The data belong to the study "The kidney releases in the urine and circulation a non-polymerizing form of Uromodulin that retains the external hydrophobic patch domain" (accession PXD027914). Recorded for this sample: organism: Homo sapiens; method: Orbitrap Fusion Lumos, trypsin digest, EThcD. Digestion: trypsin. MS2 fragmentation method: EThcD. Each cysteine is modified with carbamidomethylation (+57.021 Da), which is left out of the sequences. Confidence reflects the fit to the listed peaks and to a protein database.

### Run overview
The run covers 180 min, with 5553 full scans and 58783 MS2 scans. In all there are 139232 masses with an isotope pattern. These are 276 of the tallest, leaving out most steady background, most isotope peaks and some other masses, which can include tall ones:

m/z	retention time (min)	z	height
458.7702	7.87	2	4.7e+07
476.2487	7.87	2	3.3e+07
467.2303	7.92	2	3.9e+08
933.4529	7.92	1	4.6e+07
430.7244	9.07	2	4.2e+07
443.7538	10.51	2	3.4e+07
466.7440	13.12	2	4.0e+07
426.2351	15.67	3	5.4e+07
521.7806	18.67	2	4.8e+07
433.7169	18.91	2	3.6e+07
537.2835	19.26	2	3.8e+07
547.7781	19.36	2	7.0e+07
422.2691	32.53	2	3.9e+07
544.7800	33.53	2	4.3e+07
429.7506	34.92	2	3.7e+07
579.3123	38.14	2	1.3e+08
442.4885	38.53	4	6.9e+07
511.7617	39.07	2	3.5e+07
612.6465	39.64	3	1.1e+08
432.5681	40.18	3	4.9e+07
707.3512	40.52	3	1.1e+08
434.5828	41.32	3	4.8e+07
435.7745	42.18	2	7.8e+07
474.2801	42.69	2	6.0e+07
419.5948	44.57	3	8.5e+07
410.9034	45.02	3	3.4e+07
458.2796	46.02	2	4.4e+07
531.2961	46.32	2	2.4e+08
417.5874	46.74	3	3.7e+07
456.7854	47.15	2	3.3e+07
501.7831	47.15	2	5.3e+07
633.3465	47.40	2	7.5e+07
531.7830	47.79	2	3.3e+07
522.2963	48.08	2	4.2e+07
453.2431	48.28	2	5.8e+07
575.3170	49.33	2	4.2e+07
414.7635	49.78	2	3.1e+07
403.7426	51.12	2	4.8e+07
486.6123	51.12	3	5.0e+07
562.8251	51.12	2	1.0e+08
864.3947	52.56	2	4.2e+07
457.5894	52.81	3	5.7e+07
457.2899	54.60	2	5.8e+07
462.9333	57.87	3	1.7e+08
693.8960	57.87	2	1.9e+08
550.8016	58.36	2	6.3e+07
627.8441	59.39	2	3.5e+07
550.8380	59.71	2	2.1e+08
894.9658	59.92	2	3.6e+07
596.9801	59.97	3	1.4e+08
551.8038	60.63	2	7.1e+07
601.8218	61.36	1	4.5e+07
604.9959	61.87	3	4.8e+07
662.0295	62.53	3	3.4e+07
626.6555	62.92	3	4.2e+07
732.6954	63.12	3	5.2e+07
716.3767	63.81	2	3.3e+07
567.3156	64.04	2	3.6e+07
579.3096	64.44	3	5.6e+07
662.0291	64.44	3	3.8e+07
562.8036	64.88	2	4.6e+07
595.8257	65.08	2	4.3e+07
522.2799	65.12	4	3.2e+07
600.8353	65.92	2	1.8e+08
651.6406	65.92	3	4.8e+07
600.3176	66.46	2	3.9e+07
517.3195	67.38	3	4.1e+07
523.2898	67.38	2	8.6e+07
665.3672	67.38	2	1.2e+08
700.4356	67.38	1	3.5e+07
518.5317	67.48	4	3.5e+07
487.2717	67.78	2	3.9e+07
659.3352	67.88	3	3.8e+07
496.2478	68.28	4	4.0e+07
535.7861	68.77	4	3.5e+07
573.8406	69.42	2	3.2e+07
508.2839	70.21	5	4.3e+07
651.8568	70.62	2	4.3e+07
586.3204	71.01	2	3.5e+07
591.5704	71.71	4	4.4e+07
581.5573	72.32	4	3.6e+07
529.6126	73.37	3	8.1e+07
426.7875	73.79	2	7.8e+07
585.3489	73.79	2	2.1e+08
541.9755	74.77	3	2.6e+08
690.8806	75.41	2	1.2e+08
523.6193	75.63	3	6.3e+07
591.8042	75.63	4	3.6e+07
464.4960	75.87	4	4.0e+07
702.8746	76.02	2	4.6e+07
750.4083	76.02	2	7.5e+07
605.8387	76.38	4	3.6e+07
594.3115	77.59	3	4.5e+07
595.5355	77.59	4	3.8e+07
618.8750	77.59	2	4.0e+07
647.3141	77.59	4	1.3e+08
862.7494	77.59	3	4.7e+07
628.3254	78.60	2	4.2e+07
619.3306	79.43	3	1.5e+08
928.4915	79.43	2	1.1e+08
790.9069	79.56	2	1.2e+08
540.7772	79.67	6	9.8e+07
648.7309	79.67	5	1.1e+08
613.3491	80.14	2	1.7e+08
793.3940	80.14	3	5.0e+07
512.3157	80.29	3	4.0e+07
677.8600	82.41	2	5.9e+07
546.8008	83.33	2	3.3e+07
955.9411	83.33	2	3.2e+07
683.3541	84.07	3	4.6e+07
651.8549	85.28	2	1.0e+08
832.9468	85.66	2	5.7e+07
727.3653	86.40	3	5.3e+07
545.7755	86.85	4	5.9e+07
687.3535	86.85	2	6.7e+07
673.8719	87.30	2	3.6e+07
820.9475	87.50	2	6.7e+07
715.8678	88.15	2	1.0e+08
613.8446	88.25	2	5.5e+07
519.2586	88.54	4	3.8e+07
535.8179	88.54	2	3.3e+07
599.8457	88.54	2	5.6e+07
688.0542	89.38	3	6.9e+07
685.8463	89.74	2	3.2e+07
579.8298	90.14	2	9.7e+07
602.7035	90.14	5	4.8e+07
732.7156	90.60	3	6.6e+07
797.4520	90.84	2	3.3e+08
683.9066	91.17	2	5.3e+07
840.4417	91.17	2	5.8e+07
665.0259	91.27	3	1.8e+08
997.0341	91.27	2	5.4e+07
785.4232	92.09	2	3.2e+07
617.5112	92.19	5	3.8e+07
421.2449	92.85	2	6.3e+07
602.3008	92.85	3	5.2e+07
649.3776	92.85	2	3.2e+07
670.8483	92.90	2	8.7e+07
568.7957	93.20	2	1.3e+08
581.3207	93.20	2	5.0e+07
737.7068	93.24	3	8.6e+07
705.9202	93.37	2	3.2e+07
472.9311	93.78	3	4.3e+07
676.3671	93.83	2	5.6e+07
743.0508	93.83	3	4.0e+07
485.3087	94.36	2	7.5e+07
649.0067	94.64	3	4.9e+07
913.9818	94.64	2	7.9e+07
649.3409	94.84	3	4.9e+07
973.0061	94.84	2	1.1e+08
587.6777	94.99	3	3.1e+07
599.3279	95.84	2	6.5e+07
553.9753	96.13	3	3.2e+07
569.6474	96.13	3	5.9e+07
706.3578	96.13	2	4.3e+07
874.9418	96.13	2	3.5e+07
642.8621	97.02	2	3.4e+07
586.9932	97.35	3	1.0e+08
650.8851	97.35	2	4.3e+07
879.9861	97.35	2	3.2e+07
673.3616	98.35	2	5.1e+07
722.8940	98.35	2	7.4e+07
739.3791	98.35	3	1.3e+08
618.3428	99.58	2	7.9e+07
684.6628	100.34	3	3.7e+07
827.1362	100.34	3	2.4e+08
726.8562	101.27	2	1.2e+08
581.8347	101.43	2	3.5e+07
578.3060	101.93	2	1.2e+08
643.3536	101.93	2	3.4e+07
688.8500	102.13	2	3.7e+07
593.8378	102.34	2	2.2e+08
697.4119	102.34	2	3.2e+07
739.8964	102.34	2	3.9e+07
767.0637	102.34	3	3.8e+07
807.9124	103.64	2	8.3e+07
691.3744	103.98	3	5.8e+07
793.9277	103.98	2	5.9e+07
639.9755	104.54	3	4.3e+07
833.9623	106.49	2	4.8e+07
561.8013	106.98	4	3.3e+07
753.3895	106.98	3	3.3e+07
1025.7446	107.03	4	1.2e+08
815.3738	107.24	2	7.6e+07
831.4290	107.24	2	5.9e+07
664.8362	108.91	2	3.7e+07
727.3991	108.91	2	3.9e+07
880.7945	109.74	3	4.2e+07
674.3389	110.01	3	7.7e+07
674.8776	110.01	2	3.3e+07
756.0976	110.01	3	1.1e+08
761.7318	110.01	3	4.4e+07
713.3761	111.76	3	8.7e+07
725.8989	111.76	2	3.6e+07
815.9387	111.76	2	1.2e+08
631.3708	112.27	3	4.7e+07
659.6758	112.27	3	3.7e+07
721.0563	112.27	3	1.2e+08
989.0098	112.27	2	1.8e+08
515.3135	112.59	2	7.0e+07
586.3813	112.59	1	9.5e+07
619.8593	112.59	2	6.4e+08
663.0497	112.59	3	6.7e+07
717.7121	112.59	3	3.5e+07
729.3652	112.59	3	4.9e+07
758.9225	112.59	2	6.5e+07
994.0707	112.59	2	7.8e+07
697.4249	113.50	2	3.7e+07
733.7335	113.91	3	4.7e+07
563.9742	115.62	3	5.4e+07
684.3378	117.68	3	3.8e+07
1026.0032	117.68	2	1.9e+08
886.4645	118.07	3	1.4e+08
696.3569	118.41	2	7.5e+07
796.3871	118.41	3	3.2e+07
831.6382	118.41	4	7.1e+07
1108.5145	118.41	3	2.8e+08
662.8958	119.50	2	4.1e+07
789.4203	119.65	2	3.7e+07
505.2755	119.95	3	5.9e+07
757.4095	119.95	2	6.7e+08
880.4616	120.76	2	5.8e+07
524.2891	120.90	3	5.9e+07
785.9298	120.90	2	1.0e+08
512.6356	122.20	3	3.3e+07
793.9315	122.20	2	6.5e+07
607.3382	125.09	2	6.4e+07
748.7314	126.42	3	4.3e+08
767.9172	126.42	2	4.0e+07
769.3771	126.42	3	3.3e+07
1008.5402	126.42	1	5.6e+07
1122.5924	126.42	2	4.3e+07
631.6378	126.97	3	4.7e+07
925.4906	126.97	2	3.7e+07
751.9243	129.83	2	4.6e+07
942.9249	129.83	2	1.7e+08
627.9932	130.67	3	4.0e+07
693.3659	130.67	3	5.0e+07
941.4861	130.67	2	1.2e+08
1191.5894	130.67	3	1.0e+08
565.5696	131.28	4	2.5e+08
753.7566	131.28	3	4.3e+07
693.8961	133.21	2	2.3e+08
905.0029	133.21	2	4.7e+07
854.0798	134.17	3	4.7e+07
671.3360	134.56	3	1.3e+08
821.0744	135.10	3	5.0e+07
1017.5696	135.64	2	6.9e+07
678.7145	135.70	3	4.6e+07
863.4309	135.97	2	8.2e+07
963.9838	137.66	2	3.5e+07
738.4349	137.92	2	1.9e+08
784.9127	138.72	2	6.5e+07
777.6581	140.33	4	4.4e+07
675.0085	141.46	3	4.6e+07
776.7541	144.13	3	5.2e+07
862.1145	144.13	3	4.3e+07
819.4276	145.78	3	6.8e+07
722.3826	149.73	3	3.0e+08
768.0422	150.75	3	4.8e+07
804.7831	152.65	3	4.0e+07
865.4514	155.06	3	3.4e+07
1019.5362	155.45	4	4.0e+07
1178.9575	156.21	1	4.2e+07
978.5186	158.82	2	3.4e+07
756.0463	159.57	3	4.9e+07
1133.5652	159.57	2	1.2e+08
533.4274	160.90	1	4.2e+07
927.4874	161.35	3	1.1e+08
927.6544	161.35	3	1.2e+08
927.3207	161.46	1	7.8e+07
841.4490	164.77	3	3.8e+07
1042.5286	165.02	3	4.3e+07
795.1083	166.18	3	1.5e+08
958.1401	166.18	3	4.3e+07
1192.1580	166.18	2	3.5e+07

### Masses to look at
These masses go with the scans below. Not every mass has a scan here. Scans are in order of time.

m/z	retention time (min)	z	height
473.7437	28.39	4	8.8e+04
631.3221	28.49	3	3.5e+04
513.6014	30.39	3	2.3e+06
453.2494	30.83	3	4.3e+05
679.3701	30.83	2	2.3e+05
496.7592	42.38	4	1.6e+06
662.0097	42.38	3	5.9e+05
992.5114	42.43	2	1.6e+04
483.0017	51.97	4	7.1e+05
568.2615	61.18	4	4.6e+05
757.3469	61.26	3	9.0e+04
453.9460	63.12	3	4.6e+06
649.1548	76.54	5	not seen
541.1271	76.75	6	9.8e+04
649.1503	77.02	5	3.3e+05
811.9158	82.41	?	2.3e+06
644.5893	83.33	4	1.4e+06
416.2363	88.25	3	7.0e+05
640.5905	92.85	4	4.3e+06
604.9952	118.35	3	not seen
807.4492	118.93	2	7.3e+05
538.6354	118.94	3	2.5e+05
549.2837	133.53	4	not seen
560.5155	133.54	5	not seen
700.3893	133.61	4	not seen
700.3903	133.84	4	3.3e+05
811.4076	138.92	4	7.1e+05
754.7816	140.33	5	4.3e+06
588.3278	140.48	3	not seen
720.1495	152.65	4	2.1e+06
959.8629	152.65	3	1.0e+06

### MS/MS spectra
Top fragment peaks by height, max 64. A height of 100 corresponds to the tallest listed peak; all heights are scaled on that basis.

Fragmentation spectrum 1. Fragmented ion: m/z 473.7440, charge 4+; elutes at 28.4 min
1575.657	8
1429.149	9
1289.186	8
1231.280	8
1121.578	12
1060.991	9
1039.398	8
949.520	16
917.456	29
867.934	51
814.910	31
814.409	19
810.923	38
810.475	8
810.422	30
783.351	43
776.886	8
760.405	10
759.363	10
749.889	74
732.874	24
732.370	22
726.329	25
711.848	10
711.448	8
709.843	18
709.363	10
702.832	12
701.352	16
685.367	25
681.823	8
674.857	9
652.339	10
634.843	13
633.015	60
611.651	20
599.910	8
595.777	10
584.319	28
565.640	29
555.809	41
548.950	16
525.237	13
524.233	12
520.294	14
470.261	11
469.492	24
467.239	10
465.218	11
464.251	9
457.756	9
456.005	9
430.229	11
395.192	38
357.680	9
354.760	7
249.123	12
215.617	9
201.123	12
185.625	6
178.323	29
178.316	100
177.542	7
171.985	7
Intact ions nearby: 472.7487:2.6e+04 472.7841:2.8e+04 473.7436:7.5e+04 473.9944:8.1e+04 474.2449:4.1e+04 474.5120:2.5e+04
Sequences that fit:
  FTEETTGKPLQVDRDR, 0.99
Identified fragments: 215.617: z3++ | 249.123: b2 | 395.192: c3 | 430.229: z3 | 524.233: c4 | 555.809: z9++ | 584.319: z10++ | 634.843: z11++ | 674.857: c12++ | 685.367: z12++ | 726.329: c6 | 732.370: c13++ | 732.874: c13++ isotope | 749.889: z13++ | 783.351: c7 | 810.422: c14++ | 810.923: c14++ isotope | 814.409: z14++ | 814.910: z14++ isotope | 867.934: c15++ | 1121.578: c10

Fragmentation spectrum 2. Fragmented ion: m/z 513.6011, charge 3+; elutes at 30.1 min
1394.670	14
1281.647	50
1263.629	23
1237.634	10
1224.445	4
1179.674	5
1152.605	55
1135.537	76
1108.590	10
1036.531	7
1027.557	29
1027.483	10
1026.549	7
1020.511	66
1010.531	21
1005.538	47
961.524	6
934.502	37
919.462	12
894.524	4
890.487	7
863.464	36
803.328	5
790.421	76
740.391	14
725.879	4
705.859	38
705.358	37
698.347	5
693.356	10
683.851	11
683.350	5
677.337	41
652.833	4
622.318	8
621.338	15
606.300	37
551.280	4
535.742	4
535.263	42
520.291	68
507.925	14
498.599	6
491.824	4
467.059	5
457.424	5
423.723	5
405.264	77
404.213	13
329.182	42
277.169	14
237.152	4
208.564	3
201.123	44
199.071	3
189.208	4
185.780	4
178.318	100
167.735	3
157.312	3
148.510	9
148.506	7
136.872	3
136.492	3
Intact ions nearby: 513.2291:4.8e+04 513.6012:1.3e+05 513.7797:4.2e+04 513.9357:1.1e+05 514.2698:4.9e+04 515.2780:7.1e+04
Sequences that fit:
  KMKDTELAAFEQK, 0.99
Identified fragments: 277.169: c2 | 404.213: y3 | 405.264: c3 | 423.723: b7++ | 507.925: parent-NH3+++ | 520.291: c4 | 535.263: z4 | 551.280: y4 | 606.300: z5 | 621.338: c5 | 622.318: y5 | 677.337: z6 | 693.356: y6 | 705.358: c12++ | 705.859: c12++ isotope | 790.421: z7 | 863.464: c7 | 919.462: z8 | 934.502: c8 | 1005.538: c9 | 1020.511: z9 | 1036.531: y9 | 1135.537: z10 | 1152.605: c10 | 1263.629: z11 | 1281.647: c11 | 1394.670: z12

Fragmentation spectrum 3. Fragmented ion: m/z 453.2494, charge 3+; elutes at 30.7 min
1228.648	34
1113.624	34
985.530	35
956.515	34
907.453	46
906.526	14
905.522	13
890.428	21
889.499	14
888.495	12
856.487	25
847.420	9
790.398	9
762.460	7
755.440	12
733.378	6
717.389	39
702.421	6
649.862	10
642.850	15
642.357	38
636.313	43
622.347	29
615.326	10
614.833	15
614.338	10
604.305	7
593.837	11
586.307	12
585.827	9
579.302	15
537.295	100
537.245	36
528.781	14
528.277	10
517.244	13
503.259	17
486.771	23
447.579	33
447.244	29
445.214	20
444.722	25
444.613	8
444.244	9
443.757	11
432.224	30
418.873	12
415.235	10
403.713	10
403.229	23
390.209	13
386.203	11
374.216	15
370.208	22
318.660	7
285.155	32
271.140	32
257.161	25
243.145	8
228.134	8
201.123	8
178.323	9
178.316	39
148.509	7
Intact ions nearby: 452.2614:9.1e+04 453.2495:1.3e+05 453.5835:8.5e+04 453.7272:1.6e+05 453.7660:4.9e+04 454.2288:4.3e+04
Sequences that fit:
  GGGLTAPALTEKDK, 0.99
Identified fragments: 228.134: int GGL | 257.161: a4 | 285.155: b4 | 374.216: z3 | 386.203: b5 | 403.229: c5 | 415.235: y12+++ | 447.244: parent-H2O+++ | 447.579: parent-H2O+++ isotope | 486.771: y9++ | 503.259: z4 | 528.781: y10-NH3++ | 537.295: y10++ | 585.827: z11++ | 593.837: y11++ | 604.305: z5 | 614.338: z12++ | 614.833: c13++ | 622.347: y12++ | 642.357: c8 | 642.850: z13++ | 717.389: z6 | 755.440: c9 | 856.487: c10 | 956.515: z9 | 985.530: c11 | 1113.624: c12 | 1228.648: c13

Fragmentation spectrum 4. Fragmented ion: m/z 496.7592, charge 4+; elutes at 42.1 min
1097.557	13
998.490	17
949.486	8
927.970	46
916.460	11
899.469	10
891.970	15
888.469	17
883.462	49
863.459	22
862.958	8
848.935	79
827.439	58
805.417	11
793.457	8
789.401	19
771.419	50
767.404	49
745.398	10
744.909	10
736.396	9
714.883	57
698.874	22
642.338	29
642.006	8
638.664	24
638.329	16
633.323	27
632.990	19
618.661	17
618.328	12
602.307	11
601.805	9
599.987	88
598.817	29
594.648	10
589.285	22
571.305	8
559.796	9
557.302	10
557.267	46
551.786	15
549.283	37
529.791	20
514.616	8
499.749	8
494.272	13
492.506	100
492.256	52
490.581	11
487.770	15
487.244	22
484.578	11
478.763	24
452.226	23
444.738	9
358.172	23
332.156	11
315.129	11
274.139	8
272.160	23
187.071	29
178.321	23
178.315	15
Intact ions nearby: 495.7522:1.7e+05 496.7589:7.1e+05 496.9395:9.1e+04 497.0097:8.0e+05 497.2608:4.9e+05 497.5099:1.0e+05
Sequences that fit:
  ADGAQPKPTDVVTVHYTGK, 0.99
Identified fragments: 187.071: b2 | 315.129: b4 | 332.156: c4 | 444.738: z8++ | 452.226: z4 | 492.256: parent-H2O++++ | 492.506: parent-NH3++++ | 494.272: z9++ | 499.749: c10++ | 514.616: y14+++ | 549.283: c11++ | 551.786: z10++ | 557.267: c6 | 557.302: y15+++ | 559.796: y10++ | 589.285: z5 | 594.648: z17+++ | 598.817: c12++ | 599.987: y17+++ | 601.805: y11-NH3++ | 602.307: z11++ | 632.990: z18+++ | 633.323: z18+++ isotope | 638.329: y18+++ | 638.664: y18+++ isotope | 698.874: c14++ | 714.883: z13++ | 767.404: c15++ | 771.419: y14++ | 789.401: z7 | 805.417: y7 | 827.439: z15++ | 848.935: c16++ | 862.958: z16++ | 883.462: c9 | 888.469: z8 | 899.469: y17++ | 927.970: c18++ | 998.490: c10 | 1097.557: c11

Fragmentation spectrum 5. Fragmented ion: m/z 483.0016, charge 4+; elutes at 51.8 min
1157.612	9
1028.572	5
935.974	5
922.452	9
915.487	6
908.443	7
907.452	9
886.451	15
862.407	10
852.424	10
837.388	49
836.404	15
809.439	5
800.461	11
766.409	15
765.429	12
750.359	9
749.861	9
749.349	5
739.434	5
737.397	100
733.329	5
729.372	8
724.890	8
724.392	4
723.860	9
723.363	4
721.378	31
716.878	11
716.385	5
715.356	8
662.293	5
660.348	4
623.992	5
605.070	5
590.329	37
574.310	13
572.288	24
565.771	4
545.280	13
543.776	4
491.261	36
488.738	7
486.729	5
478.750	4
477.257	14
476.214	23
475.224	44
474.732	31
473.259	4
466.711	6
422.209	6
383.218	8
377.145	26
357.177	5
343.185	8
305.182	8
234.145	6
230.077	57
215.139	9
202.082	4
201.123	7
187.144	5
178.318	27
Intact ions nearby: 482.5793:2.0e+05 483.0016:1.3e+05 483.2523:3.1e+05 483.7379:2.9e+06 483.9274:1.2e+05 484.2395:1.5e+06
Sequences that fit:
  TLSLRPDDLEHYKGER, 0.99
Identified fragments: 187.144: a2 | 215.139: b2 | 383.218: b7-H2O++ | 473.259: z4 | 565.771: z9++ | 572.288: y14+++ | 729.372: c12++ | 749.861: z12++ | 750.359: z12++ isotope | 765.429: b7-H2O | 766.409: b7-NH3 | 800.461: c7 | 886.451: c15++ | 915.487: c8 | 1028.572: c9 | 1157.612: c10
Probable second peptide in the scan: NDFVWASK (2+), giving 230.077: b2 | 234.145: y2 | 305.182: y3 | 377.145: b3 | 476.214: b4 | 491.261: y4 | 590.329: y5 | 662.293: b5 | 733.329: b6 | 737.397: y6 | 852.424: y7

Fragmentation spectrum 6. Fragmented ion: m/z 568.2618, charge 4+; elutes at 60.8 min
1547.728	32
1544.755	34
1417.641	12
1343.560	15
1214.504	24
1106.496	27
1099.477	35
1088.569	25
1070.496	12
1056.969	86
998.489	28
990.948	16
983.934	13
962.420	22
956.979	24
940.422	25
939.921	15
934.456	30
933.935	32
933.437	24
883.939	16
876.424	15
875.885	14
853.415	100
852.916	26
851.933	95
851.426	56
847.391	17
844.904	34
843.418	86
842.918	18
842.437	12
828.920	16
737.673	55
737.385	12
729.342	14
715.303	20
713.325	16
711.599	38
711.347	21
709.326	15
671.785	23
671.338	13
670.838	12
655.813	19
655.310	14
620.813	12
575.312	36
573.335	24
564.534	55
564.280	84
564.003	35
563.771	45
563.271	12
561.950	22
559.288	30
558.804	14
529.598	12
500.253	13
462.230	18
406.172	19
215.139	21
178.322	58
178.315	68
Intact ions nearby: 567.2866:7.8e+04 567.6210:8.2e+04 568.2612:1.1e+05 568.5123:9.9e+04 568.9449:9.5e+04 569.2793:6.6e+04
Sequences that fit:
  WSDDAALADHDQSAHIQSFR, 0.99
Identified fragments: 406.172: c3 | 564.003: parent-NH3++++ | 655.310: z11++ | 655.813: z11++ isotope | 671.785: c12++ | 715.303: c13++ | 842.437: z7 | 847.391: c8 | 875.885: c16++ | 883.939: y16++ | 933.437: z17++ | 933.935: z17++ isotope | 939.921: c17++ | 940.422: c17++ isotope | 962.420: c9 | 990.948: z18++ | 1056.969: c19++ | 1099.477: c10 | 1214.504: c11

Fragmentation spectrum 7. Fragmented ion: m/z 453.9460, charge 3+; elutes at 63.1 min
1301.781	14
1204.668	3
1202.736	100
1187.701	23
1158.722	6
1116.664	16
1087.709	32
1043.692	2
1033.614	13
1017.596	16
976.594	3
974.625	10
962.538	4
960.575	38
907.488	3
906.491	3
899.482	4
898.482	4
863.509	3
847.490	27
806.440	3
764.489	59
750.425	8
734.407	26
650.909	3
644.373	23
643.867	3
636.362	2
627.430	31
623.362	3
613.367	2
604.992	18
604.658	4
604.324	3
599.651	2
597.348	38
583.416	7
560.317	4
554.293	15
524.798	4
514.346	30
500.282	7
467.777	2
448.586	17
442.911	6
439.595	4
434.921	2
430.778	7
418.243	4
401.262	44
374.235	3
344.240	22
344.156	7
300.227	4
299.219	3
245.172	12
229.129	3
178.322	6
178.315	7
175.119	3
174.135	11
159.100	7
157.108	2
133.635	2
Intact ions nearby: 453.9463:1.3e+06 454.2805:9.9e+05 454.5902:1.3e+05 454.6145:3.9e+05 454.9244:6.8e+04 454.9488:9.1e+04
Sequences that fit:
  RAVGLLHLPLDR, 0.99
Identified fragments: 157.108: y1-H2O | 159.100: z1 | 174.135: c1 | 175.119: y1 | 245.172: c2 | 299.219: a3 | 344.240: c3 | 374.235: b7++ | 401.262: c4 | 430.778: b8++ | 500.282: y4 | 514.346: c5 | 597.348: z5 | 613.367: y5 | 627.430: c6 | 734.407: z6 | 750.425: y6 | 764.489: c7 | 847.490: z7 | 863.509: y7 | 960.575: z8 | 974.625: c9 | 976.594: y8 | 1017.596: z9 | 1033.614: y9 | 1087.709: c10 | 1116.664: z10 | 1187.701: z11 | 1202.736: c11

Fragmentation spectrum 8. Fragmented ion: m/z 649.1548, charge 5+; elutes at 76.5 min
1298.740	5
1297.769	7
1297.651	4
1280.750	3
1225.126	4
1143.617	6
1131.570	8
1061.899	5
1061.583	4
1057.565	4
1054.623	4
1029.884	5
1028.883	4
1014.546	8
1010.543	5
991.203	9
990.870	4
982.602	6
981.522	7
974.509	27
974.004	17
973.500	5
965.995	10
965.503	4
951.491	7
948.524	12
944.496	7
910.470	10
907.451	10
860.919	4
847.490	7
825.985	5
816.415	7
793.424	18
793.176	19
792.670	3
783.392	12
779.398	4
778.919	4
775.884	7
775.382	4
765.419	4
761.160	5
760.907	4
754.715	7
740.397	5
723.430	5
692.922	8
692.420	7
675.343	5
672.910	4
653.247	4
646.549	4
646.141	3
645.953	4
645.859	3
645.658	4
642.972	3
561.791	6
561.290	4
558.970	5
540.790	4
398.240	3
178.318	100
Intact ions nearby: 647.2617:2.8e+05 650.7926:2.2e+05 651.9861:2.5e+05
Sequences that fit:
  GQVLVKPGSVKPHTTFEAEVYVLSKEEGGR, 0.90
Identified fragments: 398.240: b4 | 561.290: z10++ | 672.910: c13++ | 675.343: y6 | 723.430: c14++ | 775.382: z14++ | 783.392: y14++ | 816.415: z22+++ | 847.490: c16++ | 907.451: y16++ | 910.470: z25+++ | 982.602: c10 | 990.870: c27+++ | 991.203: c27+++ isotope | 1028.883: c29+++ | 1061.583: c20++

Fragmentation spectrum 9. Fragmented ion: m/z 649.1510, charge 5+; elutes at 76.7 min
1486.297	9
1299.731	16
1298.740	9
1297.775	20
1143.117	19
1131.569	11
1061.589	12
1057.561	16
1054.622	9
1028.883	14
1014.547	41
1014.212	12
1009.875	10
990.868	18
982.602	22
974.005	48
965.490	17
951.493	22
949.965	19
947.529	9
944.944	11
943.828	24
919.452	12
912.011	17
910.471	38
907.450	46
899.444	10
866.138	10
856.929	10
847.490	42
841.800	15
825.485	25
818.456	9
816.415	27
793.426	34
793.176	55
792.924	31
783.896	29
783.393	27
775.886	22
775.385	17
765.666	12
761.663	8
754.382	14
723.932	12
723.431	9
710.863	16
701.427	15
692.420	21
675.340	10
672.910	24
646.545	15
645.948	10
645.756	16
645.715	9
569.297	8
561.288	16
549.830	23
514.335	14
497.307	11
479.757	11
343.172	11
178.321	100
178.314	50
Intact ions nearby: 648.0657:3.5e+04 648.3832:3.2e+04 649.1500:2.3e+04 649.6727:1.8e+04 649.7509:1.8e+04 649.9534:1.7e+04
Same precursor as scan 8 and at about the same time. Recurring here: that scan's c29+++, y6, y14++, y16++, z10++, z14++, z22+++ and z25+++.
Sequences that fit:
  GQVLVKPGSVKPHTTFEAEVYVLSKEEGGR, 0.99
Identified fragments: 479.757: z9++ | 497.307: b5 | 514.335: c5 | 561.288: z10++ | 569.297: y10++ | 672.910: c13++ | 675.340: y6 | 710.863: z13++ | 723.431: c14++ | 723.932: c14++ isotope | 754.382: z20+++ | 775.385: z14++ | 775.886: z14++ isotope | 783.393: y14++ | 783.896: y14++ isotope | 816.415: z22+++ | 847.490: c16++ | 856.929: y15++ | 899.444: z16++ | 907.450: y16++ | 910.471: z25+++ | 912.011: c17++ | 947.529: c18++ | 949.965: z17++ | 982.602: c10 | 990.868: c27+++ | 1009.875: c28+++ | 1014.212: z28+++ | 1014.547: z28+++ isotope | 1028.883: c29+++ | 1061.589: c20++ | 1143.117: c21++

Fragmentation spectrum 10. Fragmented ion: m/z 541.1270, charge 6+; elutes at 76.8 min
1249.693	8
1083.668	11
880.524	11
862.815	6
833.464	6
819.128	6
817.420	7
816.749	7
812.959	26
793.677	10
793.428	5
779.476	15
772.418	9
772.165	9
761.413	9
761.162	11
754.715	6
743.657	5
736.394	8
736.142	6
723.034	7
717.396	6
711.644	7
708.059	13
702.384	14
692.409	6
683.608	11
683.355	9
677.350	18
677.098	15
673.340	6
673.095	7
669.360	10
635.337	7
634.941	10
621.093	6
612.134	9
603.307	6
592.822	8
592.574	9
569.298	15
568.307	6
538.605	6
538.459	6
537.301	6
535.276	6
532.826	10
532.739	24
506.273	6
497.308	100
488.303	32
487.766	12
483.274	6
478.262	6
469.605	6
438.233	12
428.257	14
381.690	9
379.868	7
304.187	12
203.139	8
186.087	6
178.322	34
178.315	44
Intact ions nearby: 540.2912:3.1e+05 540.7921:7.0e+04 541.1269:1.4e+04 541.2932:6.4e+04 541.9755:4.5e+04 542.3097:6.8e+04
Sequences that fit:
  GQVLVKPGSVKPHTTFEAEVYVLSKEEGGR, 0.90
Identified fragments: 186.087: b2 | 379.868: y10+++ | 381.690: y7++ | 438.233: y8++ | 487.766: y9++ | 497.308: b5 | 569.298: y10++ | 669.360: b19+++ | 683.355: y12++ | 702.384: b20+++ | 708.059: c20+++ | 779.476: b8

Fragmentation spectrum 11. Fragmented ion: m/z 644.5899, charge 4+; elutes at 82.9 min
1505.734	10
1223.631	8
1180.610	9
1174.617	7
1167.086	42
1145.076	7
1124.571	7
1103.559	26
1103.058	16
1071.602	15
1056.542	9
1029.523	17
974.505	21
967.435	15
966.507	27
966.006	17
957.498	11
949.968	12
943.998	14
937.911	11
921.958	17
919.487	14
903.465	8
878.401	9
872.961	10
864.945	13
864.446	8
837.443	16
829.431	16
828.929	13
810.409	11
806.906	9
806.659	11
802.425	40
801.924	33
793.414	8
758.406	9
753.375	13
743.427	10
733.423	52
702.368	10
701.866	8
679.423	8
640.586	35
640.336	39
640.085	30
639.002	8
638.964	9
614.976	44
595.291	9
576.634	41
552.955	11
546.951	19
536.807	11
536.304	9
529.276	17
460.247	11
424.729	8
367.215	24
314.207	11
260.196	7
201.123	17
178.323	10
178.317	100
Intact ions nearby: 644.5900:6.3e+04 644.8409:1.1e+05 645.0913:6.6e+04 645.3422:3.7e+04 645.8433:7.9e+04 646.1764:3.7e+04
Sequences that fit:
  AQLHVISAHPSPM(ox)LSAADPTFQLK, 0.99
Identified fragments: 201.123: int IS | 260.196: y2 | 367.215: y6++ | 424.729: y7++ | 460.247: y8++ | 529.276: b15+++ | 536.304: c10++ | 536.807: c10++ isotope | 552.955: b16+++ | 576.634: b17+++ | 614.976: b18+++ | 640.085: parent-H2O++++ | 640.336: parent-NH3++++ | 640.586: parent-NH3++++ isotope | 679.423: c6 | 701.866: c13++ | 702.368: c13++ isotope | 733.423: y6 | 753.375: z14++ | 758.406: c14++ | 793.414: b15++ | 801.924: c15++ | 802.425: c15++ isotope | 810.409: b23+++ | 828.929: b16++ | 829.431: b16++ isotope | 837.443: c16++ | 864.446: b17++ | 864.945: b17++ isotope | 872.961: c17++ | 903.465: z8 | 919.487: y8 | 921.958: b18++ | 974.505: z9 | 1029.523: c20++ | 1071.602: c10 | 1103.058: c21++ | 1103.559: c21++ isotope | 1167.086: c22++ | 1174.617: z11 | 1180.610: z22++ | 1223.631: c23++ | 1505.734: z14

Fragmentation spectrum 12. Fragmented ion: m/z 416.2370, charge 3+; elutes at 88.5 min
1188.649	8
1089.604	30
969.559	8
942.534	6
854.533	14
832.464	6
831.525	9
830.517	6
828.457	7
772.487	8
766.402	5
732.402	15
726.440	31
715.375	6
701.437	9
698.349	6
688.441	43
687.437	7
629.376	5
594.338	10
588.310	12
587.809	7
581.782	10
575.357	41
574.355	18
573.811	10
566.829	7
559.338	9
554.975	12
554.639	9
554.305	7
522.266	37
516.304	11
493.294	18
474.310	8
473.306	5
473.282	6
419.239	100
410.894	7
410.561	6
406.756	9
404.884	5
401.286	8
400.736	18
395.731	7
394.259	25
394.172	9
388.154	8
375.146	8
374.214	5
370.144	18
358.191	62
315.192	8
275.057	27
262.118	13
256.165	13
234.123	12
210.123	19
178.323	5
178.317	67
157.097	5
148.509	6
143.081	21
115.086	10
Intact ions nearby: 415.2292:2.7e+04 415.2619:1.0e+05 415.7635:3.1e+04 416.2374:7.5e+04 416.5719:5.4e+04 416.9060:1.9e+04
Sequences that fit:
  NFDKLPIPFR, 0.99
Identified fragments: 210.123: y3++ | 234.123: a2 | 262.118: b2 | 315.192: y5++ | 358.191: b6++ | 394.172: c3 | 410.561: parent-NH3+++ | 410.894: parent-NH3+++ isotope | 419.239: y3 | 493.294: y8++ | 516.304: z4 | 522.266: c4 | 566.829: y9++ | 629.376: y5 | 698.349: b6-NH3 | 715.375: b6 | 726.440: z6 | 732.402: c6 | 828.457: b7 | 854.533: z7 | 942.534: c8 | 969.559: z8 | 1089.604: c9

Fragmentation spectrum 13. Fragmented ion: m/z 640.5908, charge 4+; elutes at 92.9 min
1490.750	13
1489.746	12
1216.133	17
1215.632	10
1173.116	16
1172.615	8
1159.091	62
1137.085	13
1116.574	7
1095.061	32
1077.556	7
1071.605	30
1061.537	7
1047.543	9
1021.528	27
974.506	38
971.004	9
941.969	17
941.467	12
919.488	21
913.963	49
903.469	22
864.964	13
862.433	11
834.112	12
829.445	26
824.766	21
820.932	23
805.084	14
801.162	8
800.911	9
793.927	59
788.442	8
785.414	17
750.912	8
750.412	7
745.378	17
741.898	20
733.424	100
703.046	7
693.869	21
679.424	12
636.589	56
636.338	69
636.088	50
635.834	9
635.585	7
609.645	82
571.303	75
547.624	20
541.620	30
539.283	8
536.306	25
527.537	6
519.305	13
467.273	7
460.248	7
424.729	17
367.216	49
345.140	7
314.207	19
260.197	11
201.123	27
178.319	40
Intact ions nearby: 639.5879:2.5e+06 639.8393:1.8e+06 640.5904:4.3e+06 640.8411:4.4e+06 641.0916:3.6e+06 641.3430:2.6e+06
Against scan 11, this peptide measures about 16.00 Da lighter. The peaks in common include scan 11's y2, y6, y6++, y7++, y8, y8++, z8 and z9. Moved by the same mass, divided by the ion's charge: scan 11's b15++ to 785.414, b16++ to 820.932, b16+++ to 547.624, b18++ to 913.963, b18+++ to 609.645.
Sequences that fit:
  AQLHVISAHPSPMLSAADPTFQLK, 0.99
Identified fragments: 201.123: int IS | 260.197: y2 | 345.140: int SAAD | 367.216: y6++ | 424.729: y7++ | 460.248: y8++ | 467.273: c4 | 519.305: z4 | 536.306: c10++ | 539.283: y10++ | 547.624: b16+++ | 571.303: b11++ | 609.645: b18+++ | 636.088: parent-H2O++++ | 636.338: parent-NH3++++ | 636.589: parent-NH3++++ isotope | 679.424: c6 | 693.869: c13++ | 733.424: y6 | 741.898: b14++ | 745.378: z14++ | 750.412: c14++ | 750.912: c14++ isotope | 785.414: b15++ | 793.927: c15++ | 805.084: b23+++ | 820.932: b16++ | 824.766: z23+++ | 829.445: c16++ | 862.433: z16++ | 864.964: c17++ | 903.469: z8 | 913.963: b18++ | 919.488: y8 | 941.467: z18++ | 941.969: z18++ isotope | 971.004: c19++ | 974.506: z9 | 1021.528: c20++ | 1047.543: z20++ | 1061.537: z10 | 1071.605: c10 | 1077.556: y10 | 1095.061: c21++ | 1159.091: c22++ | 1172.615: z22++ | 1173.116: z22++ isotope | 1215.632: c23++ | 1216.133: c23++ isotope | 1489.746: z14 | 1490.750: z14+H

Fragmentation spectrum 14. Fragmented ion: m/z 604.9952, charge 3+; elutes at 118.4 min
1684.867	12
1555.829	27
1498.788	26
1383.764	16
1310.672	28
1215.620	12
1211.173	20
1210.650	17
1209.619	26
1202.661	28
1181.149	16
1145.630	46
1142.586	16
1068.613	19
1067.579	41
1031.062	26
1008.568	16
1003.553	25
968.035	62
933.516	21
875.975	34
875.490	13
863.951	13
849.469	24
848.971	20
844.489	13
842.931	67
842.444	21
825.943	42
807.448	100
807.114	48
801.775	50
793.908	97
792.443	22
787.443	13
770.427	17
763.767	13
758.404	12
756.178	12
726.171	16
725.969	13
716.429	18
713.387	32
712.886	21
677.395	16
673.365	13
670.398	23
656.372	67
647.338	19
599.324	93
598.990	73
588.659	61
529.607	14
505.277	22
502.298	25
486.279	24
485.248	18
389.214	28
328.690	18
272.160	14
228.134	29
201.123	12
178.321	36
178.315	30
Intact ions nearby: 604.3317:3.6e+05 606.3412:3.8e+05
Sequences that fit:
  LEQEIQDLQTLINQK, 0.99
Identified fragments: 389.214: y3 | 486.279: z4 | 502.298: y4 | 598.990: parent-H2O+++ | 599.324: parent-NH3+++ | 712.886: y12-H2O++ | 713.387: y12-NH3++ | 716.429: y6 | 758.404: c6 | 842.444: z14++ | 844.489: y7 | 1215.620: c10 | 1555.829: c13 | 1684.867: z14+H

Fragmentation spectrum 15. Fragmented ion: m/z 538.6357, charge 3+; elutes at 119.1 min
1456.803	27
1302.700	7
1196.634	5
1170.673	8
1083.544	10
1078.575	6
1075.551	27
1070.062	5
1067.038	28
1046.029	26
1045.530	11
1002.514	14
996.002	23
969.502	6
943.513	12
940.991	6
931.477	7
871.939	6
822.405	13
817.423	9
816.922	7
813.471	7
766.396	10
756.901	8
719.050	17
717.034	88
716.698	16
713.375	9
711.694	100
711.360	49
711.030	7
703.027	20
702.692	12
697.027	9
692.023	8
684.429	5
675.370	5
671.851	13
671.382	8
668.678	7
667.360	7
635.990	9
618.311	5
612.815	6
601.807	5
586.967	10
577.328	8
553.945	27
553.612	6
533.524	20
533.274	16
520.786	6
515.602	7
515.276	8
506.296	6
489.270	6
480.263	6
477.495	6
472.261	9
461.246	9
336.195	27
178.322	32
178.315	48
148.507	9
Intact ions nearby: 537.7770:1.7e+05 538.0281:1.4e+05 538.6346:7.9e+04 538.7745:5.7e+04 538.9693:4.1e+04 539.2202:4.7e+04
Sequences that fit:
  TPILIEEFPIASQR, 0.90
Identified fragments: 336.195: y6++ | 461.246: y4 | 671.382: y6 | 684.429: c6 | 813.471: c7 | 931.477: z8 | 943.513: b8 | 1170.673: c10 | 1302.700: y11 | 1456.803: c13

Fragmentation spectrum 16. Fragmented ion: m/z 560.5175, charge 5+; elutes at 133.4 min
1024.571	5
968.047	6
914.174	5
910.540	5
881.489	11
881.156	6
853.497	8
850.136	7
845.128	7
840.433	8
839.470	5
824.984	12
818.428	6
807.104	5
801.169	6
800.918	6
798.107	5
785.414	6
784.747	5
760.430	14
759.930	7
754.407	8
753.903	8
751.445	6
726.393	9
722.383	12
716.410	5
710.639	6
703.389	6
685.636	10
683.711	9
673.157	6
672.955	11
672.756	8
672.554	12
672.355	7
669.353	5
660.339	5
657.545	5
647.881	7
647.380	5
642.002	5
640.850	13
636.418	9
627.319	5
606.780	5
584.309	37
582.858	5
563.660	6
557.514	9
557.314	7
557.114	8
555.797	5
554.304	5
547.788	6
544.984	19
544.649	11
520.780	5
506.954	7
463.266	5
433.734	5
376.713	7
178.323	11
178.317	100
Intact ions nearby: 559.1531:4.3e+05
Sequences that fit:
  HIIALADTLKAEELLGLDNETILHR, 0.90
Identified fragments: 376.713: z6++ | 433.734: z7++ | 506.954: b14+++ | 544.649: b15+++ | 544.984: b15+++ isotope | 547.788: z9++ | 555.797: y9++ | 557.114: parent-NH3^5 | 557.314: parent-NH3^5 isotope | 557.514: parent-NH3^5 2nd isotope | 563.660: b16+++ | 582.858: c11++ | 584.309: y10++ | 636.418: c6 | 640.850: y11++ | 647.380: c12++ | 647.881: c12++ isotope | 683.711: z18+++ | 703.389: b13++ | 716.410: b7-H2O | 726.393: c20+++ | 751.445: c7 | 753.903: z13++ | 754.407: b21+++ | 759.930: b14++ | 807.104: z22+++ | 818.428: z14++ | 824.984: c15++ | 850.136: y23+++ | 853.497: c16++ | 881.156: c24+++ | 881.489: c24+++ isotope | 1024.571: c19++

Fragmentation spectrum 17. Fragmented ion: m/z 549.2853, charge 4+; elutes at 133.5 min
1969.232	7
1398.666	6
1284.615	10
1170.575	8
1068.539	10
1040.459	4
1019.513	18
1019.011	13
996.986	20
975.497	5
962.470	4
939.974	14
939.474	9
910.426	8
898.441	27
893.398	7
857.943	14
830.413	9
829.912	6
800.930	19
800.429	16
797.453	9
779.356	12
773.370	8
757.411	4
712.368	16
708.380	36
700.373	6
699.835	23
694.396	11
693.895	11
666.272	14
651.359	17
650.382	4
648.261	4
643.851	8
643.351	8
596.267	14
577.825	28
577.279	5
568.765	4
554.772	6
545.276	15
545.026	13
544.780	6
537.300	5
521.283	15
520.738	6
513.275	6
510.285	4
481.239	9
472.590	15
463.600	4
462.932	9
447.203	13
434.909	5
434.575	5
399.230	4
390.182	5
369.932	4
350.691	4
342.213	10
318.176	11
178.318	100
Sequences that fit:
  KGDYDSINFINNFLHQIR, 0.65
  KGDYDSLNFINNFLHQIR, 0.25
Leucine and isoleucine cannot be told apart here.
Identified fragments (first sequence): 318.176: c3 | 390.182: b7++ | 399.230: z6++ | 434.575: y10+++ | 434.909: y10+++ isotope | 447.203: b8++ | 472.590: y11+++ | 481.239: c4 | 510.285: y12+++ | 513.275: z8++ | 520.738: b9++ | 521.283: y8++ | 537.300: z4 | 544.780: parent-H2O++++ | 545.026: parent-NH3++++ | 545.276: parent-NH3++++ isotope | 568.765: b10-NH3++ | 577.279: b10++ | 577.825: y9++ | 596.267: c5 | 643.351: z10++ | 643.851: z10++ isotope | 648.261: b6-H2O | 650.382: z5 | 651.359: y10++ | 666.272: b6 | 699.835: c12++ | 700.373: z11++ | 708.380: y11++ | 773.370: c13++ | 779.356: b7 | 797.453: z6 | 800.429: z13++ | 800.930: z13++ isotope | 829.912: c14++ | 830.413: c14++ isotope | 857.943: z14++ | 893.398: b8 | 898.441: c15++ | 910.426: c8 | 939.474: z15++ | 939.974: z15++ isotope | 962.470: c16++ | 996.986: z16++ | 1019.011: c17++ | 1019.513: c17++ isotope | 1040.459: b9 | 1170.575: c10 | 1284.615: c11 | 1398.666: c12

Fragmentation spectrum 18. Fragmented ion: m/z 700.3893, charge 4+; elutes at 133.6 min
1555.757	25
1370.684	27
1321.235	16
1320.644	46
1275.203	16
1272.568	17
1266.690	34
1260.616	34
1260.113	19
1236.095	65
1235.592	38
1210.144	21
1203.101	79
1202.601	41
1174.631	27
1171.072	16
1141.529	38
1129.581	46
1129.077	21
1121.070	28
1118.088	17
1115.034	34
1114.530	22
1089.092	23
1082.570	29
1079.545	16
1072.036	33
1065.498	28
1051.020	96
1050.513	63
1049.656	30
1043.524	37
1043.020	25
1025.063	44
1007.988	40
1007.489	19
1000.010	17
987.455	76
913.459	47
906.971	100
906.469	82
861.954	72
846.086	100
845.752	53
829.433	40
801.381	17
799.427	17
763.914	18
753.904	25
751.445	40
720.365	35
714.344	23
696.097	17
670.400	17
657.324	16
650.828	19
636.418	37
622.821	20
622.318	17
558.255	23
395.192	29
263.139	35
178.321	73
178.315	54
The same neutral mass as scan 16, at another charge and at about the same time. The peaks in common include that scan's c6, c7 and z13++.
Sequences that fit:
  HIIALADTLKAEELLGLDNETILHR, 0.90
Identified fragments: 636.418: c6 | 751.445: c7 | 753.904: z13++ | 861.954: y15++ | 1025.063: z18++ | 1082.570: z19++ | 1089.092: c20++ | 1118.088: z20++ | 1174.631: z21++ | 1210.144: z22++ | 1266.690: z23++ | 1321.235: c24++

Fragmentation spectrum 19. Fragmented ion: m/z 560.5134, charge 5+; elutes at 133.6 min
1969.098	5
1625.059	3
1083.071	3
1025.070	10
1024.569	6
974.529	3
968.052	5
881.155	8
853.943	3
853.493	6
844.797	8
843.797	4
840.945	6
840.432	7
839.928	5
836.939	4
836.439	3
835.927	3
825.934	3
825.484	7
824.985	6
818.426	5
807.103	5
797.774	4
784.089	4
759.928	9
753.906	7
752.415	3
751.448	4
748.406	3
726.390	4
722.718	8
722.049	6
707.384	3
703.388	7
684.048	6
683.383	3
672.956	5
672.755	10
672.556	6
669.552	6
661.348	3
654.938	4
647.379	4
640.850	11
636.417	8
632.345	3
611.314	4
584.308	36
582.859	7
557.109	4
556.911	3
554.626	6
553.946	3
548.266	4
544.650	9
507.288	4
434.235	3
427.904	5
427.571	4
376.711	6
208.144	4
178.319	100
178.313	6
The same neutral mass as scan 18, in a different charge state and at about the same time. Recurring here: that scan's c6, c7 and z13++.
Sequences that fit:
  HIIALADTLKAEELLGLDNETILHR, 0.99
Identified fragments: 376.711: z6++ | 427.571: y11+++ | 427.904: y11+++ isotope | 544.650: b15+++ | 556.911: parent-H2O^5 | 557.109: parent-NH3^5 | 582.859: c11++ | 584.308: y10++ | 636.417: c6 | 640.850: y11++ | 647.379: c12++ | 683.383: c19+++ | 703.388: b13++ | 722.049: z19+++ | 726.390: c20+++ | 751.448: c7 | 752.415: z6 | 753.906: z13++ | 759.928: b14++ | 797.774: c22+++ | 807.103: z22+++ | 818.426: z14++ | 824.985: c15++ | 825.484: c15++ isotope | 844.797: z23+++ | 853.493: c16++ | 853.943: z15++ | 881.155: c24+++ | 974.529: z17++ | 1024.569: c19++ | 1025.070: c19++ isotope

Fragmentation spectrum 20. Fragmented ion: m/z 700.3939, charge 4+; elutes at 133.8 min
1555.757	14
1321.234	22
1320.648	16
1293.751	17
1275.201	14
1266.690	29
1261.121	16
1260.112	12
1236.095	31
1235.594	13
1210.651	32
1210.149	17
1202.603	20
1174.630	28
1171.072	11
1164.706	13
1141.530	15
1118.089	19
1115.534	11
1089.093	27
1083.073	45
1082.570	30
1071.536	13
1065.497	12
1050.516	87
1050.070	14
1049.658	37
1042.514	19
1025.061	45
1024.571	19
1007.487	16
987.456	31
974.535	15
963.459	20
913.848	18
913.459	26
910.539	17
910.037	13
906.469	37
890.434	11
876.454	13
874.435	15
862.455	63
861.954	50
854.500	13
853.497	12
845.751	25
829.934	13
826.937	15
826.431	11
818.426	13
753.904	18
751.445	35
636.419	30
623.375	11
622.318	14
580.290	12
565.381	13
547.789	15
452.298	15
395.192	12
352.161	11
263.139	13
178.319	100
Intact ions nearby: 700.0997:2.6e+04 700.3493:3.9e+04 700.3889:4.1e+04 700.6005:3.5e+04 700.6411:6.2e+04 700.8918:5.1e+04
The same neutral mass as scan 16, in a different charge state and at about the same time. Recurring here: scan 16's c6, c7, c16++, c19++, z9++, z13++ and z14++.
Sequences that fit:
  HIIALADTLKAEELLGLDNETILHR, 0.98
Identified fragments: 452.298: c4 | 547.789: z9++ | 565.381: c5 | 623.375: z5 | 636.419: c6 | 751.445: c7 | 753.904: z13++ | 818.426: z14++ | 826.431: y14++ | 826.937: y14++ isotope | 853.497: c16++ | 861.954: y15++ | 862.455: y15++ isotope | 910.037: c17++ | 910.539: c17++ isotope | 974.535: z17++ | 1024.571: c19++ | 1025.061: z18++ | 1082.570: z19++ | 1083.073: z19++ isotope | 1089.093: c20++ | 1118.089: z20++ | 1164.706: c11 | 1174.630: z21++ | 1210.149: z22++ | 1210.651: z22++ isotope | 1266.690: z23++ | 1293.751: c12 | 1321.234: c24++

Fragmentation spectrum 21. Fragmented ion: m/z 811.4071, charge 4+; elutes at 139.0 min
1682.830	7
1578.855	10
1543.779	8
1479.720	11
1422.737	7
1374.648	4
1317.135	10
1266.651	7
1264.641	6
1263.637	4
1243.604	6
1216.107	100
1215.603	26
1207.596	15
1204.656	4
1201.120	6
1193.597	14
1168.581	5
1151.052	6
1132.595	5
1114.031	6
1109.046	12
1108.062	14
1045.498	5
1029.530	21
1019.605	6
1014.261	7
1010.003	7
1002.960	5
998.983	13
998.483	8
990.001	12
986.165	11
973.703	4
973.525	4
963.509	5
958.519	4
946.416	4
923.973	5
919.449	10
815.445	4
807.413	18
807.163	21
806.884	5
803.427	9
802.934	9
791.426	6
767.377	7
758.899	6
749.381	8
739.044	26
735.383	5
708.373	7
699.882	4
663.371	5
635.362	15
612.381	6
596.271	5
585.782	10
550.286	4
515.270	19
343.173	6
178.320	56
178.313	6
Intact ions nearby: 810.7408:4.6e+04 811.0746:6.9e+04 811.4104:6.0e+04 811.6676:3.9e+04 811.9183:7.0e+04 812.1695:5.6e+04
Sequences that fit: no reliable match

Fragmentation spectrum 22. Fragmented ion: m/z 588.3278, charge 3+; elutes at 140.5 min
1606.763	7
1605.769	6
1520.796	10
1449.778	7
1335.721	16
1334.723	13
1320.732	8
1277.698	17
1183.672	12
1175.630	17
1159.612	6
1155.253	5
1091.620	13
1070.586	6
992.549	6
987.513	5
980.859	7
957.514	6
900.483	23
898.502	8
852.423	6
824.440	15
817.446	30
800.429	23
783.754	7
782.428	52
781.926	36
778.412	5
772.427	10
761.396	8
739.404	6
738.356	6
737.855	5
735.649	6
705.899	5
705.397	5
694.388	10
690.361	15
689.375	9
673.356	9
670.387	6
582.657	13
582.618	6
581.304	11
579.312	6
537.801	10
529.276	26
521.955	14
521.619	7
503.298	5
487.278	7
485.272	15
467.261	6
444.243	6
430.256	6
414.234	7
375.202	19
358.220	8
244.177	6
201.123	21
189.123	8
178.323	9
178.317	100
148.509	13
Sequences that fit:
  VTPEHLLGQVWGWIK, 0.99
Identified fragments: 201.123: b2 | 244.177: z2 | 430.256: z3 | 444.243: c4 | 487.278: z4 | 503.298: y4 | 521.619: y13+++ | 537.801: b10++ | 581.304: c5 | 673.356: z5 | 689.375: y5 | 694.388: c6 | 772.427: z6 | 781.926: y13++ | 782.428: y13++ isotope | 817.446: c14++ | 824.440: z14++ | 900.483: z7 | 957.514: z8 | 992.549: c9 | 1070.586: z9 | 1091.620: c10 | 1183.672: z10 | 1277.698: c11 | 1320.732: z11 | 1334.723: c12 | 1335.721: c12 isotope | 1449.778: z12 | 1520.796: c13

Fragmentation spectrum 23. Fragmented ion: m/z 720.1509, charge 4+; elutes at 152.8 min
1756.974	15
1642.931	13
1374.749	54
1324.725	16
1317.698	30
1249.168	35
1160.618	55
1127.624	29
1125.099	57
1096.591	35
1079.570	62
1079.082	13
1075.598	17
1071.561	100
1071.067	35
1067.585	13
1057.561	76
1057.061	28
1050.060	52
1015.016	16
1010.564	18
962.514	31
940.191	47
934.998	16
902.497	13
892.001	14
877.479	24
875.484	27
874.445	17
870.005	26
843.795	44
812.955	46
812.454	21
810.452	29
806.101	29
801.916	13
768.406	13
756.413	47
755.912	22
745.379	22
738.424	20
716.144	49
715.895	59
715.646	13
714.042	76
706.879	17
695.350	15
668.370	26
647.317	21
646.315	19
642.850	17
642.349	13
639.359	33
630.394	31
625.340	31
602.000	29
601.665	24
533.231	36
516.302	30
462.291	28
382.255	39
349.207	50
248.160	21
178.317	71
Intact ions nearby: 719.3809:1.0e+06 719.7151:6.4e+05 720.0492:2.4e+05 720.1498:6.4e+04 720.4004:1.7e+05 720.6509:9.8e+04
Sequences that fit:
  KVHNELQVMDPITLLAISNDALLTTK, 0.99
Identified fragments: 248.160: y2 | 349.207: y3 | 382.255: c3 | 462.291: y4 | 601.665: b16+++ | 602.000: b16+++ isotope | 625.340: c5 | 630.394: z6 | 639.359: b17+++ | 668.370: b18+++ | 715.646: parent-H2O++++ | 715.895: parent-NH3++++ | 716.144: parent-NH3++++ isotope | 738.424: c6 | 768.406: b21+++ | 806.101: b22+++ | 843.795: b23+++ | 875.484: y8 | 877.479: b24+++ | 892.001: z17++ | 962.514: y9 | 1010.564: c18++ | 1050.060: b19-H2O++ | 1067.585: c19++ | 1075.598: y10 | 1079.570: b9 | 1096.591: c9 | 1125.099: c20++ | 1127.624: z21++ | 1160.618: c21++ | 1249.168: z23++ | 1317.698: z24++ | 1374.749: c25++

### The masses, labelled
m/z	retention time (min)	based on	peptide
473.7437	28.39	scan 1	FTEETTGKPLQVDRDR
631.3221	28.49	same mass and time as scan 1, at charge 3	FTEETTGKPLQVDRDR
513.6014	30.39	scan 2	KMKDTELAAFEQK
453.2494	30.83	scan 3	GGGLTAPALTEKDK
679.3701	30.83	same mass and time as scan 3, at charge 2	GGGLTAPALTEKDK
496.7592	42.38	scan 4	ADGAQPKPTDVVTVHYTGK
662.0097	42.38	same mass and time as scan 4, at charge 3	ADGAQPKPTDVVTVHYTGK
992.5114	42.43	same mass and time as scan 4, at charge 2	ADGAQPKPTDVVTVHYTGK
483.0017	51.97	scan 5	TLSLRPDDLEHYKGER
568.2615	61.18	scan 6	WSDDAALADHDQSAHIQSFR
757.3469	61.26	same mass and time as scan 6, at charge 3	WSDDAALADHDQSAHIQSFR
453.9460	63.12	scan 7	RAVGLLHLPLDR
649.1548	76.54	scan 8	GQVLVKPGSVKPHTTFEAEVYVLSKEEGGR
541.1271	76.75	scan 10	GQVLVKPGSVKPHTTFEAEVYVLSKEEGGR
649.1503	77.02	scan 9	GQVLVKPGSVKPHTTFEAEVYVLSKEEGGR
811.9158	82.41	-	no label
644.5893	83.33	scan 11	AQLHVISAHPSPM(ox)LSAADPTFQLK
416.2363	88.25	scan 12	NFDKLPIPFR
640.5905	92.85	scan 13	AQLHVISAHPSPMLSAADPTFQLK
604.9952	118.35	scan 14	LEQEIQDLQTLINQK
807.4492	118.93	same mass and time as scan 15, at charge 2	TPILIEEFPIASQR
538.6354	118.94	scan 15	TPILIEEFPIASQR
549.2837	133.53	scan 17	KGDYDSINFINNFLHQIR (I or L uncertain)
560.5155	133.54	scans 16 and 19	HIIALADTLKAEELLGLDNETILHR
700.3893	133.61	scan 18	HIIALADTLKAEELLGLDNETILHR
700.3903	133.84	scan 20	HIIALADTLKAEELLGLDNETILHR
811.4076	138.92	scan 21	no label
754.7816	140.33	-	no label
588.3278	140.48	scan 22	VTPEHLLGQVWGWIK
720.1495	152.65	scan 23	KVHNELQVMDPITLLAISNDALLTTK
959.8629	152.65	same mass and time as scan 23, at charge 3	KVHNELQVMDPITLLAISNDALLTTK